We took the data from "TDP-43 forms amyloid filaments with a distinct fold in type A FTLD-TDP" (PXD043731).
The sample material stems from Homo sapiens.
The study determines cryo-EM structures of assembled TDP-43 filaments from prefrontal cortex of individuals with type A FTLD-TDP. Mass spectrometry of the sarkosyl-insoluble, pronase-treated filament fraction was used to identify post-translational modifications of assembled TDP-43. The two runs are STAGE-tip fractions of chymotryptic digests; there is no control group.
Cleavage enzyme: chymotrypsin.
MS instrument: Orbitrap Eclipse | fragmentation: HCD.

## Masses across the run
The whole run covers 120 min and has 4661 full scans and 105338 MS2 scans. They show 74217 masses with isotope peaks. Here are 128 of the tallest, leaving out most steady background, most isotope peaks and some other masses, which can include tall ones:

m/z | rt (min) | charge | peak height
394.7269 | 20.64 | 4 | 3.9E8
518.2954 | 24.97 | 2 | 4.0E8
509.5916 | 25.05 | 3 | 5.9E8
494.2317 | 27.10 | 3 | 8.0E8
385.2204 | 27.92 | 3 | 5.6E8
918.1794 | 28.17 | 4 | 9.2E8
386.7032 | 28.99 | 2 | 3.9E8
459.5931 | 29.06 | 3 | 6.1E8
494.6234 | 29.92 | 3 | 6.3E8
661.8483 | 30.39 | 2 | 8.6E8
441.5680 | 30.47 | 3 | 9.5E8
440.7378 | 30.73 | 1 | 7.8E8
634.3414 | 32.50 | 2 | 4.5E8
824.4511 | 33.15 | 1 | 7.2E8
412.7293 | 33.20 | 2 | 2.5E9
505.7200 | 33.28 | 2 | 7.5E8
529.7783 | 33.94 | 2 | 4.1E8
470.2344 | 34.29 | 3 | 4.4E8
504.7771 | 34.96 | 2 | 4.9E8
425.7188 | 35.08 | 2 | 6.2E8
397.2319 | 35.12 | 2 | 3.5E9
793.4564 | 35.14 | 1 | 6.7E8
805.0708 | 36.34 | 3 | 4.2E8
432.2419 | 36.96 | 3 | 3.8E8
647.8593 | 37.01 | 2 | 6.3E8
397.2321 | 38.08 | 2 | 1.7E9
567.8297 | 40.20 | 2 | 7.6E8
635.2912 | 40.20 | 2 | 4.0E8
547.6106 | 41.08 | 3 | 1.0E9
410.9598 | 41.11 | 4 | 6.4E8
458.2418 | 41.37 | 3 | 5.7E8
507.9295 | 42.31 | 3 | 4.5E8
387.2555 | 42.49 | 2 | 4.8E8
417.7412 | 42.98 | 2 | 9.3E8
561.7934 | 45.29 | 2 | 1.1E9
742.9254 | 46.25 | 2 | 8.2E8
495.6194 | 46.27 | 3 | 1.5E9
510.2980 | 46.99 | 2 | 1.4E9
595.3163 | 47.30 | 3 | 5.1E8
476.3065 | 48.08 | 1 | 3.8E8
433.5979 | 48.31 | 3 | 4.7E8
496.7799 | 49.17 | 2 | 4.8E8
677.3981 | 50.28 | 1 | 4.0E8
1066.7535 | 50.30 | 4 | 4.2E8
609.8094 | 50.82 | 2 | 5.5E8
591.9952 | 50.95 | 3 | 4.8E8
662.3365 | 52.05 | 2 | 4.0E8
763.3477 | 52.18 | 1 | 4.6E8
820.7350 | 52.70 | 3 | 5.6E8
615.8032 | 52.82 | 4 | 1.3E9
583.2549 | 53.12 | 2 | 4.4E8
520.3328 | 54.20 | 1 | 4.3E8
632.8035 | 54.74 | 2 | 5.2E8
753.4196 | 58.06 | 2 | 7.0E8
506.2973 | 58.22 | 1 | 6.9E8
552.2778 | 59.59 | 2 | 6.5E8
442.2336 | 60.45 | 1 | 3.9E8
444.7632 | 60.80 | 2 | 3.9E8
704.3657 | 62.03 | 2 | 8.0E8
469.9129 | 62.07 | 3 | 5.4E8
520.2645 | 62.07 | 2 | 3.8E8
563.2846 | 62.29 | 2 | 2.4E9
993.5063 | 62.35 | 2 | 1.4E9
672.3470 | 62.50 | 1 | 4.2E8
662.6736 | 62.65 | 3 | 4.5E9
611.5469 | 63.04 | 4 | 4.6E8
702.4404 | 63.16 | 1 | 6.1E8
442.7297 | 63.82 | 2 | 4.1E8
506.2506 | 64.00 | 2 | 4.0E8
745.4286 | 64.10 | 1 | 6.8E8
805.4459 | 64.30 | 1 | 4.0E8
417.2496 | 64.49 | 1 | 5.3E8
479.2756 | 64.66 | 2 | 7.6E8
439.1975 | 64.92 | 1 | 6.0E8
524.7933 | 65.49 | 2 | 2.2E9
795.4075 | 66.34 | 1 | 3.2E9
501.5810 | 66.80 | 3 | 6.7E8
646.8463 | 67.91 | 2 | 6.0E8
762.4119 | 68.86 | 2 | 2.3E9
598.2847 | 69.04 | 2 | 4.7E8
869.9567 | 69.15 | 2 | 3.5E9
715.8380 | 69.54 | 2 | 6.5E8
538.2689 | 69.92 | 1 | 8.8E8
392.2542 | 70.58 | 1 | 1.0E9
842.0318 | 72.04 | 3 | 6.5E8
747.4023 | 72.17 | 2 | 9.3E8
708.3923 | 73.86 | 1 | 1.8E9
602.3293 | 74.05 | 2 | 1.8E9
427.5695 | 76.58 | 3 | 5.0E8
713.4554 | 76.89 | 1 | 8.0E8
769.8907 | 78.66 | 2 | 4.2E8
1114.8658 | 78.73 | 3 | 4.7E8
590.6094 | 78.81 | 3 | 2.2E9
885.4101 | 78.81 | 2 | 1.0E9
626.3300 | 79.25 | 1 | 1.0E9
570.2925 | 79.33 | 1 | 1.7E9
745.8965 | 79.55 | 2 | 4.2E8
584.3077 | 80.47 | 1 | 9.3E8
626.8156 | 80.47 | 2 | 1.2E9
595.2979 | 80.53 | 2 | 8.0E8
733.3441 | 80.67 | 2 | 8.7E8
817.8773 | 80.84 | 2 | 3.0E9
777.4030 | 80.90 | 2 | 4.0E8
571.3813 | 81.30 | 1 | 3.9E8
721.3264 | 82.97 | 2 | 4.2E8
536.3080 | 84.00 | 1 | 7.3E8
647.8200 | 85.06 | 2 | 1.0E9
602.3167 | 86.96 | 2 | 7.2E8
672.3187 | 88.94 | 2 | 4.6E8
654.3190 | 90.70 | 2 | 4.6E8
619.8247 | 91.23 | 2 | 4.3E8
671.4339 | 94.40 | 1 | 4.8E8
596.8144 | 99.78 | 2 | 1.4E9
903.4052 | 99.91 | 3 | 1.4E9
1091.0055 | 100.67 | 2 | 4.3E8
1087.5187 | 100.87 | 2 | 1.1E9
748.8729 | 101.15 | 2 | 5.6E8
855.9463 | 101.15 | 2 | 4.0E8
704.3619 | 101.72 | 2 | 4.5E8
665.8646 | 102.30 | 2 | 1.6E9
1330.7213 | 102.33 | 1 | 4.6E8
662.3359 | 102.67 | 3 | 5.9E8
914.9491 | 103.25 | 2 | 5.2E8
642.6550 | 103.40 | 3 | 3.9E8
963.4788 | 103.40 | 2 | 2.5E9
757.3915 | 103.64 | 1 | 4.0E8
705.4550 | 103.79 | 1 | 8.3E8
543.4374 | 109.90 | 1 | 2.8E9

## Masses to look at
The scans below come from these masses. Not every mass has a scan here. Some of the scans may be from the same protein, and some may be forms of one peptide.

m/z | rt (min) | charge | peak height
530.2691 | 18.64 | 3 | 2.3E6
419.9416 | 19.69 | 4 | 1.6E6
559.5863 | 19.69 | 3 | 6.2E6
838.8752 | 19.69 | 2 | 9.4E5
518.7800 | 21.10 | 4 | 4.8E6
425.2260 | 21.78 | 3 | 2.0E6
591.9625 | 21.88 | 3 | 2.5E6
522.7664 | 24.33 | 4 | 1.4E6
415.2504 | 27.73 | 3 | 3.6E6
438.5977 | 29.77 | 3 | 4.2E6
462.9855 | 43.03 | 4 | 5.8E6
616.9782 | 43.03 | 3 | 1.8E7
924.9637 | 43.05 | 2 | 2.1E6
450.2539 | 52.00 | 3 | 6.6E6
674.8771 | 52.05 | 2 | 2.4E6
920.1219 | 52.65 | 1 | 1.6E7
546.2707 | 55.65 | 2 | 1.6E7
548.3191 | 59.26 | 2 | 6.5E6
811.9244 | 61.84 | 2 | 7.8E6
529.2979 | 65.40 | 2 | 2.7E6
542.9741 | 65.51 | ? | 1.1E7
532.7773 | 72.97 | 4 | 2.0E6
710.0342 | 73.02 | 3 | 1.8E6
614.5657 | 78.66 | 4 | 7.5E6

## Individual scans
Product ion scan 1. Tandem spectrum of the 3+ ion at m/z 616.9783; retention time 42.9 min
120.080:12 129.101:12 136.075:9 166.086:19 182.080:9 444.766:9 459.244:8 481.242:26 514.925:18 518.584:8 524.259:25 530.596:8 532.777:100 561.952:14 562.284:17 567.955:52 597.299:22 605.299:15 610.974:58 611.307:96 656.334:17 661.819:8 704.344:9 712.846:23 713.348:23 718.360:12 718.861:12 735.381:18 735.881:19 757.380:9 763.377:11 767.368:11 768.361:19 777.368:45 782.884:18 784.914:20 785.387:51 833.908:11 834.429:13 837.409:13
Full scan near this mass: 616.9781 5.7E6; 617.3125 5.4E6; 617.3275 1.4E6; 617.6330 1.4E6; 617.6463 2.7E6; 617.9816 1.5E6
Suggested sequence: QRELEEARASRDEIF, high
Protein: Myosin-10 (MYH10, P35580)
Labelled peaks: 120.080 imm(F); 166.086 y1; 524.259 y9-NH3^2; 532.777 y9^2; 597.299 y10^2; 610.974 precursor-H2O^3; 611.307 precursor-NH3^3; 656.334 b5; 661.819 y11^2; 712.846 b12-NH3^2; 713.348 b12-NH3^2 13C; 718.360 y12^2; 718.861 y12^2 13C; 767.368 b6-H2O; 777.368 b13-NH3^2; 782.884 y13^2; 833.908 b14-NH3^2; 837.409 y7

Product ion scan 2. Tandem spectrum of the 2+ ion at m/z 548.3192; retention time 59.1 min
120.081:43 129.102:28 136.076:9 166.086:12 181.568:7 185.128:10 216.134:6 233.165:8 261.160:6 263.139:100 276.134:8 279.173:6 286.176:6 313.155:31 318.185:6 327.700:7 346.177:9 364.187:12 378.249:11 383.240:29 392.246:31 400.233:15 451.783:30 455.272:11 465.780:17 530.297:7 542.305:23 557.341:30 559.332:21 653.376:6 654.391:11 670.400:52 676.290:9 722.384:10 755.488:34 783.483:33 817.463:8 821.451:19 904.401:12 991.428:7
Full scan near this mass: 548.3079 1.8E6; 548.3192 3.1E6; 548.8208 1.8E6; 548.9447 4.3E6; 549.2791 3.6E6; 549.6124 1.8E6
Suggested sequence: RIGQSKIFF, high
Protein: Myosin-10 (MYH10, P35580) (or a close relative)
Labelled peaks: 120.081 imm(F); 166.086 y1; 216.134 internal SK; 233.165 internal IF-CO; 261.160 internal IF; 313.155 y2; 383.240 b7-H2O^2; 392.246 b7^2; 455.272 b4; 465.780 b8^2; 542.305 b5; 653.376 b6-NH3; 670.400 b6; 755.488 a7; 783.483 b7

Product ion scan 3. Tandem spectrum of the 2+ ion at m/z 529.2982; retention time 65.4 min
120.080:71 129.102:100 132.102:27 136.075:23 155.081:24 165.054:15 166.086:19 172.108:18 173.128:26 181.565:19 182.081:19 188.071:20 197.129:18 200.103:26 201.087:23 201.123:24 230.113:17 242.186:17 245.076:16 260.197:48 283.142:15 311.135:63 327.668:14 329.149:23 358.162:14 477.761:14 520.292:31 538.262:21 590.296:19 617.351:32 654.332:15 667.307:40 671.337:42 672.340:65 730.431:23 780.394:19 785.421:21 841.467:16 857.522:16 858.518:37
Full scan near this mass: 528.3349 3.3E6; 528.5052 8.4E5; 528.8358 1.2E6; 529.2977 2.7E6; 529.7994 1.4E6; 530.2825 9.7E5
Suggested sequence: QAQIDELKL, high
Protein: Myosin-10 (MYH10, P35580)
Labelled peaks: 132.102 y1; 172.108 a2; 200.103 b2; 242.186 y2-H2O; 260.197 y2; 311.135 b3-NH3; 358.162 internal IDE; 520.292 precursor-H2O^2; 538.262 b5-H2O; 617.351 y5; 667.307 b6-H2O; 730.431 y6; 780.394 b7-H2O; 841.467 y7-NH3

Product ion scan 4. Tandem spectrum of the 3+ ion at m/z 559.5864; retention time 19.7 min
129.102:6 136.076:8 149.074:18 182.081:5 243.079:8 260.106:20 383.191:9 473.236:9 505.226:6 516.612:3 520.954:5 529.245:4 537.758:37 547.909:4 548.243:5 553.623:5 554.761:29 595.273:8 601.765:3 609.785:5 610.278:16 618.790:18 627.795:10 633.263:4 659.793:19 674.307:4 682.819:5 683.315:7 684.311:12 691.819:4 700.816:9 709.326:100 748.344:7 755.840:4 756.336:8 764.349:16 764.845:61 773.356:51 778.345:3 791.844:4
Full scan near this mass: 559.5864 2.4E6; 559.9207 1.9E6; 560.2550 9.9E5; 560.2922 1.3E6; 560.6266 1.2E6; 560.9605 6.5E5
Suggested sequence: MQVEDERRHADQY, high
Protein: Myosin-10 (MYH10, P35580)
Labelled peaks: 136.076 imm(Y); 182.081 y1; 243.079 b2-NH3; 260.106 b2; 473.236 y7^2; 529.245 y8-NH3^2; 537.758 y8^2; 595.273 y9^2; 633.263 y5; 659.793 y10^2; 684.311 b11^2; 700.816 y11-NH3^2; 709.326 y11^2; 748.344 b12^2; 764.349 y12-H2O^2; 764.845 y12-NH3^2; 773.356 y12^2

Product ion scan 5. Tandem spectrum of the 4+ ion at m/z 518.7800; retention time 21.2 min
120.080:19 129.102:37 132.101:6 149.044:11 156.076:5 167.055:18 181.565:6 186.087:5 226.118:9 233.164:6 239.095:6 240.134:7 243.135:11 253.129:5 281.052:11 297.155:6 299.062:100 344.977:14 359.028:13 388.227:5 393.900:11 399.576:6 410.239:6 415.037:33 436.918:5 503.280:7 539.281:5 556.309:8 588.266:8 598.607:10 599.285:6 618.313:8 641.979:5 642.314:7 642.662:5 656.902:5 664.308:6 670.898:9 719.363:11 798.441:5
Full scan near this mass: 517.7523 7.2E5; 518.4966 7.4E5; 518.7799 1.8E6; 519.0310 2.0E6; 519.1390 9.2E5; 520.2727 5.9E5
Suggested sequence: KANLEKNKQGLETDNKEL, fairly high
Protein: Myosin-10 (MYH10, P35580)
Labelled peaks: 132.101 y1; 243.135 y2-H2O; 297.155 b3-NH3; 410.239 b4-NH3; 503.280 y4; 539.281 b5-NH3; 556.309 b5; 618.313 y5; 719.363 y6; 798.441 b7

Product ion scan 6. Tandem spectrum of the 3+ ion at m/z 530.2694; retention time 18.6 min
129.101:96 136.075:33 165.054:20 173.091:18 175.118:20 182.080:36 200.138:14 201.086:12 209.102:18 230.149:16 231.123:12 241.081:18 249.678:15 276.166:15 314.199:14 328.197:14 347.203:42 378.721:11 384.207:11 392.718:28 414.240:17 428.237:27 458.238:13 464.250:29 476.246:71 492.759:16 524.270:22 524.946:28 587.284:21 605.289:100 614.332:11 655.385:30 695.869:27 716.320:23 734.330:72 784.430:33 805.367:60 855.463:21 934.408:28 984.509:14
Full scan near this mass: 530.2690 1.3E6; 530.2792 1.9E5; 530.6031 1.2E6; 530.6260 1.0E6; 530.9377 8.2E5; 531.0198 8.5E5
Suggested sequence: KRQLEEAEEEATR, high
Protein: Myosin-10 (MYH10, P35580)
Labelled peaks: 173.091 internal AT; 175.118 y1; 201.086 internal EA; 276.166 y2; 328.197 b5^2; 347.203 y3; 384.207 b6-NH3^2; 392.718 b6^2; 428.237 b7^2; 458.238 y4-H2O; 476.246 y4; 492.759 b8^2; 605.289 y5; 655.385 b5; 716.320 y6-H2O; 734.330 y6; 784.430 b6; 805.367 y7; 855.463 b7; 934.408 y8; 984.509 b8

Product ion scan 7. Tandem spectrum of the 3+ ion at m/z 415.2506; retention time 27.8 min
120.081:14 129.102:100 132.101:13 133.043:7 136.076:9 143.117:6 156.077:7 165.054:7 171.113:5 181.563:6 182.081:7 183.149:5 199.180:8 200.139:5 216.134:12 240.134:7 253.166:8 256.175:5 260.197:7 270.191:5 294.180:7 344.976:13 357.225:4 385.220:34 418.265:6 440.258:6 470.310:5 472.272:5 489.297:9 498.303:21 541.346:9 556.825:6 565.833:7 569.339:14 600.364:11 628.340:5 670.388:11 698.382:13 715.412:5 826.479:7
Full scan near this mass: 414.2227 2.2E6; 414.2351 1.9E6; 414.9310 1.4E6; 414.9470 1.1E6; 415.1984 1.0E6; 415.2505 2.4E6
Suggested sequence: RVELAEKASKL, high
Protein: Myosin-10 (MYH10, P35580)
Labelled peaks: 120.081 b2-NH3^2; 132.101 y1; 256.175 b2; 260.197 y2; 357.225 a3; 385.220 b3; 418.265 y4; 440.258 b8-H2O^2; 470.310 a4; 498.303 b4; 541.346 a5; 556.825 b10^2; 569.339 b5; 670.388 a6; 698.382 b6; 826.479 b7

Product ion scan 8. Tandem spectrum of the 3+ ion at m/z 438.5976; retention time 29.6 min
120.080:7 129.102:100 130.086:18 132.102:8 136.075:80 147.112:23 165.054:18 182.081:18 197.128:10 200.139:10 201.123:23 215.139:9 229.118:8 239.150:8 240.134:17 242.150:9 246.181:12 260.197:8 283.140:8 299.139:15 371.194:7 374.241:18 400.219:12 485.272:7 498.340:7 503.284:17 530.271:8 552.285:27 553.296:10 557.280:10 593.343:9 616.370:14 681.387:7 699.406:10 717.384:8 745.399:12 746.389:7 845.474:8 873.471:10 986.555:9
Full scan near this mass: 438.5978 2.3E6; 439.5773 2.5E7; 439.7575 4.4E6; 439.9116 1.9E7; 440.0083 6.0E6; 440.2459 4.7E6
Suggested sequence: KAKLQELEGAVK, high
Protein: Myosin-10 (MYH10, P35580)
Labelled peaks: 129.102 y1-H2O; 130.086 y1-NH3; 147.112 y1; 200.139 b2; 246.181 y2; 371.194 internal LQE; 374.241 y4; 485.272 y5-H2O; 503.284 y5; 593.343 y11^2; 616.370 y6; 681.387 b6-NH3; 745.399 y7; 873.471 y8; 986.555 y9

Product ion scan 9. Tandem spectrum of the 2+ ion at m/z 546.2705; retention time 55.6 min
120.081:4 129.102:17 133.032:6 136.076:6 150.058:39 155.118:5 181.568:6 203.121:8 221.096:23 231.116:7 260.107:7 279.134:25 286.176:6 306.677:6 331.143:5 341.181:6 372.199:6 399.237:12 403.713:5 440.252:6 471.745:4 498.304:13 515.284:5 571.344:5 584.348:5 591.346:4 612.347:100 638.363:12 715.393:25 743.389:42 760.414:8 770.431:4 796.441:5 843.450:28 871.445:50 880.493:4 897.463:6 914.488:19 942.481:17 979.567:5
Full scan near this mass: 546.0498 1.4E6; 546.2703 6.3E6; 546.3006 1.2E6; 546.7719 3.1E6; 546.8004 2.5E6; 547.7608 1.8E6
Suggested sequence: RLEVNMQAM, high
Protein: Myosin-10 (MYH10, P35580)
Labelled peaks: 150.058 y1; 221.096 y2; 260.107 internal MQ; 306.677 b5^2; 331.143 y3-H2O; 372.199 b6^2; 399.237 b3; 471.745 b8^2; 498.304 b4; 584.348 a5; 612.347 b5; 715.393 a6; 743.389 b6; 843.450 a7; 871.445 b7; 914.488 a8; 942.481 b8

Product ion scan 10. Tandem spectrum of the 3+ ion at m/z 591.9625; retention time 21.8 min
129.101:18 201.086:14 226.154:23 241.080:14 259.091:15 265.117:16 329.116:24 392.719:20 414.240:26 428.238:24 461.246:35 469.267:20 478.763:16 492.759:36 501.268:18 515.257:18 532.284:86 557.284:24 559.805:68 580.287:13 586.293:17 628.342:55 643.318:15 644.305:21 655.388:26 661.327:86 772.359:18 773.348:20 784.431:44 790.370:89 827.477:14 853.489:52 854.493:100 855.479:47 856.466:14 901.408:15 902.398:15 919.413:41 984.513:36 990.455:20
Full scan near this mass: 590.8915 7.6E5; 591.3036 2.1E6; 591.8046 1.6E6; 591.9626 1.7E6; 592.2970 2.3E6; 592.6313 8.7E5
Suggested sequence: KRQLEEAEEEASRAQ, fairly high
Labelled peaks: 201.086 y2-NH3; 241.080 internal EE-H2O; 259.091 internal EE; 392.719 b6^2; 428.238 b7^2; 461.246 y4; 492.759 b8^2; 515.257 y5-NH3; 532.284 y5; 557.284 b9^2; 586.293 precursor-NH3^3; 643.318 y6-H2O; 644.305 y6-NH3; 655.388 b5; 661.327 y6; 772.359 y7-H2O; 773.348 y7-NH3; 784.431 b6; 790.370 y7; 901.408 y8-H2O; 919.413 y8; 984.513 b8; 990.455 y9

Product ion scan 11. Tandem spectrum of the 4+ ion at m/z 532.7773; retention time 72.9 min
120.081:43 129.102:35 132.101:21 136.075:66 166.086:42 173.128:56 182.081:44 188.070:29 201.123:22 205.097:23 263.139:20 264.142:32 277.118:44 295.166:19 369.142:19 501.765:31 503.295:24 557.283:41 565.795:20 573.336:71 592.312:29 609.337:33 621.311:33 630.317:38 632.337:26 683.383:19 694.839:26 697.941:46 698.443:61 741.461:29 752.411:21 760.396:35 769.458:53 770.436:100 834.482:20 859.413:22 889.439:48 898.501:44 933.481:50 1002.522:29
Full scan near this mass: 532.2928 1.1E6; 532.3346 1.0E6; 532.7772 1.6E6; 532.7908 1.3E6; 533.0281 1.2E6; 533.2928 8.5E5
Suggested sequence: EAKIGQLEEQLEQEAKER, fairly high
Protein: Myosin-10 (MYH10, P35580)
Labelled peaks: 501.765 y8^2; 503.295 y4; 557.283 y9-NH3^2; 565.795 y9^2; 609.337 b6-H2O; 621.311 y10-H2O^2; 630.317 y10^2; 632.337 y5; 694.839 y11^2; 760.396 y6; 889.439 y7; 1002.522 y8

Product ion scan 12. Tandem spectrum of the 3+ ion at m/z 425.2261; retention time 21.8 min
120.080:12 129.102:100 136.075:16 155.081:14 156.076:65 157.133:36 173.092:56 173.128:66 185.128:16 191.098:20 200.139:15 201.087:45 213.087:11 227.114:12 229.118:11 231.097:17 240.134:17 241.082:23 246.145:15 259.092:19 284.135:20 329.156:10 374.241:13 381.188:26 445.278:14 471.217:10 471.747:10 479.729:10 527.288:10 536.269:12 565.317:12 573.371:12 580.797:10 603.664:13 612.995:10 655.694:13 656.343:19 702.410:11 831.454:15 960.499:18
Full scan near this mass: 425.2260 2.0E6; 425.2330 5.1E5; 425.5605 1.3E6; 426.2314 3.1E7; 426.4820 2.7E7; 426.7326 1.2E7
Suggested sequence: LAEEEEKAKNL, high
Protein: Myosin-10 (MYH10, P35580) (or a close relative)
Labelled peaks: 157.133 a2; 185.128 b2; 229.118 y2-NH3; 246.145 y2; 374.241 y3; 445.278 y4; 471.747 y8-H2O^2; 536.269 y9-H2O^2; 573.371 y5; 580.797 y10^2; 702.410 y6; 831.454 y7; 960.499 y8

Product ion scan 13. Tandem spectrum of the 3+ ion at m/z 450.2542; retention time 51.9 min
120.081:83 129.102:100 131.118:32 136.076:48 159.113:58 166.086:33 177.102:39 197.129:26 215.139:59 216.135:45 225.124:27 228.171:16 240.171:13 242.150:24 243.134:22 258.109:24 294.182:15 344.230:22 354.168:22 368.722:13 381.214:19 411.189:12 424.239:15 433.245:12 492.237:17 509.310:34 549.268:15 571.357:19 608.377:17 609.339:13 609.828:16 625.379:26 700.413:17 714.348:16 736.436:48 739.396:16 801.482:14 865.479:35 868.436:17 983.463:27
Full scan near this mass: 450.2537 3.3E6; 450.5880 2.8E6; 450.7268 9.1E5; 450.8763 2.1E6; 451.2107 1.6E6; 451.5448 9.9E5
Suggested sequence: LQELEGAVKSKF, high
Protein: Myosin-10 (MYH10, P35580)
Labelled peaks: 120.081 imm(F); 166.086 y1; 225.124 b2-NH3; 242.150 b2; 258.109 internal EGA; 294.182 y2; 344.230 internal KSK; 354.168 b3-NH3; 368.722 y7^2; 381.214 y3; 424.239 y8-H2O^2; 433.245 y8^2; 509.310 y4; 608.377 y5; 609.828 y11-NH3^2; 736.436 y7; 865.479 y8

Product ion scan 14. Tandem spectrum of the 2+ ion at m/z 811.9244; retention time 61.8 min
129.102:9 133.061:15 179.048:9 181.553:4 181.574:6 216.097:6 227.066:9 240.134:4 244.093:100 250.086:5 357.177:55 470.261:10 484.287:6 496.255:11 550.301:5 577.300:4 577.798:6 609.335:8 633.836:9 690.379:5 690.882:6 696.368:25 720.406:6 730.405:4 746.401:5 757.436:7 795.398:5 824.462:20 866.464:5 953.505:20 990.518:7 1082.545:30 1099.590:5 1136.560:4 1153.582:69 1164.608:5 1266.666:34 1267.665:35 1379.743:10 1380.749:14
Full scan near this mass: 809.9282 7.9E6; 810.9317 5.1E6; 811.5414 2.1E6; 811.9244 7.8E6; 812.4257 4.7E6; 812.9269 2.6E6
Suggested sequence: DQLLAEEKSISARY, high
Protein: Myosin-10 (MYH10, P35580)
Labelled peaks: 216.097 a2; 227.066 b2-NH3; 244.093 b2; 357.177 b3; 470.261 b4; 496.255 y4; 577.300 y10^2; 577.798 y10^2 13C; 609.335 y5; 633.836 y11^2; 690.379 y12^2; 690.882 y12^2 13C; 696.368 y6; 824.462 y7; 953.505 y8; 1082.545 y9; 1136.560 y10-NH3; 1153.582 y10; 1266.666 y11; 1267.665 y11 13C; 1379.743 y12; 1380.749 y12 13C

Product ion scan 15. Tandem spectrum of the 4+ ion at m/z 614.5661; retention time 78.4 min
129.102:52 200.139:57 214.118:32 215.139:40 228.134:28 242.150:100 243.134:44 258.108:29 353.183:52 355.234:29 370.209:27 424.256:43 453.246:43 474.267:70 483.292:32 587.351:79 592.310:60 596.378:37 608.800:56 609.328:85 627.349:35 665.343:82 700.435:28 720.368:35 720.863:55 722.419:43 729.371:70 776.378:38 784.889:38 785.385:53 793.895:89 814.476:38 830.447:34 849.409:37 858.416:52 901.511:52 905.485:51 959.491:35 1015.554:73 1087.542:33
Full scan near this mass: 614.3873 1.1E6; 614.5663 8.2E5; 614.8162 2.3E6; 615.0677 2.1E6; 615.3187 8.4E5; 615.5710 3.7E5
Relative to scan 11, the neutral mass is about 327.16 Da heavier. Moved by the same mass, divided by the ion's charge: scan 11's y4 to 830.447 (y8 here), y5 to 959.491 (y9 here), y6 to 1087.542 (y10 here), y8^2 to 665.343 (y12^2 here), y9^2 to 729.371 (y13^2 here).
Suggested sequence: EAKIGQLEEQLEQEAKERAAAN, fairly high
Protein: Myosin-10 (MYH10, P35580)
Labelled peaks: 200.139 internal AK; 214.118 internal AAA; 215.139 internal LE-CO; 242.150 internal QL; 243.134 internal LE; 258.108 y3-NH3; 424.256 b4-H2O; 608.800 y11^2; 627.349 b6; 665.343 y12^2; 720.368 y13-H2O^2; 720.863 y13-NH3^2; 722.419 b7-H2O; 729.371 y13^2; 784.889 y14-H2O^2; 785.385 y14-NH3^2; 793.895 y14^2; 830.447 y8; 849.409 y15-H2O^2; 858.416 y15^2; 959.491 y9; 1087.542 y10

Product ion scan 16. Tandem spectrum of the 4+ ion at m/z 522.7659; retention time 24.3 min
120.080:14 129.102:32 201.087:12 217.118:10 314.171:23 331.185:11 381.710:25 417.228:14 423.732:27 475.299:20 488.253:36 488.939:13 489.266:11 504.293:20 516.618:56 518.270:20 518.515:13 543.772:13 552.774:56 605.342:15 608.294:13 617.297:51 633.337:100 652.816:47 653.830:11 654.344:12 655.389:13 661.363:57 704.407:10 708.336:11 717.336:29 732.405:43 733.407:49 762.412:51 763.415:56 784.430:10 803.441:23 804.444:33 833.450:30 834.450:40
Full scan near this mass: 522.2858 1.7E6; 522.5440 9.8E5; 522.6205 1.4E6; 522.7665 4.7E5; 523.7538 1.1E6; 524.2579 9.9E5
Suggested sequence: KRQLEEAEEEATRANASR, fairly high
Protein: Myosin-10 (MYH10, P35580)
Labelled peaks: 423.732 y8^2; 488.253 y9^2; 518.270 y5; 518.515 precursor-NH3^4; 543.772 y10-H2O^2; 552.774 y10^2; 608.294 y11-H2O^2; 617.297 y11^2; 652.816 y12^2; 655.389 b5; 708.336 y13-H2O^2; 717.336 y13^2; 784.430 b6

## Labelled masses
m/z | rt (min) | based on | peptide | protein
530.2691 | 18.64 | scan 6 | KRQLEEAEEEATR | MYH10
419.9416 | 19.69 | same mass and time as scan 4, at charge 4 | MQVEDERRHADQY | MYH10
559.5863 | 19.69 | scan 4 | MQVEDERRHADQY | MYH10
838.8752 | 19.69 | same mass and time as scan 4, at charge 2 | MQVEDERRHADQY | MYH10
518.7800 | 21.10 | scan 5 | KANLEKNKQGLETDNKEL | MYH10
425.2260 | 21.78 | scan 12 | LAEEEEKAKNL | MYH10 (or a close relative)
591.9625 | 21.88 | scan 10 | KRQLEEAEEEASRAQ | -
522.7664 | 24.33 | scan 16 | KRQLEEAEEEATRANASR | MYH10
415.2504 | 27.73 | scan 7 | RVELAEKASKL | MYH10
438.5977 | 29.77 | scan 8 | KAKLQELEGAVK | MYH10
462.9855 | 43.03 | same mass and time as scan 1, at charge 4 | QRELEEARASRDEIF | MYH10
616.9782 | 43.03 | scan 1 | QRELEEARASRDEIF | MYH10
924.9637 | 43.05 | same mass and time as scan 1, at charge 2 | QRELEEARASRDEIF | MYH10
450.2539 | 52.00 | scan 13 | LQELEGAVKSKF | MYH10
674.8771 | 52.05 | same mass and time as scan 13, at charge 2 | LQELEGAVKSKF | MYH10
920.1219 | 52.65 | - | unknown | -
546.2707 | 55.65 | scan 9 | RLEVNMQAM | MYH10
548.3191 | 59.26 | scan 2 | RIGQSKIFF | MYH10 (or a close relative)
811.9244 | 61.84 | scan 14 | DQLLAEEKSISARY | MYH10
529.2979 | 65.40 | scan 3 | QAQIDELKL | MYH10
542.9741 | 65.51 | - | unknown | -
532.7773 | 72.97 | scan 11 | EAKIGQLEEQLEQEAKER | MYH10
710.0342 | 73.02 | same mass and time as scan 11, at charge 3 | EAKIGQLEEQLEQEAKER | MYH10
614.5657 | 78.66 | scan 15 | EAKIGQLEEQLEQEAKERAAAN | MYH10

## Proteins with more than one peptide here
- Scans 1, 2, 3, 4, 5, 6, 7, 8, 9, 11, 12, 13, 14, 15 and 16: 15 peptides of Myosin-10 (MYH10, P35580). These scans cover residues 762-770, 1015-1025, 1075-1083, 1219-1236, 1275-1285, 1454-1467, 1564-1572, 1658-1672, 1798-1812, 1820-1841, 1856-1868 and 1883-1900 of its 1976 residues. 2 of the peptides could also come from a close relative.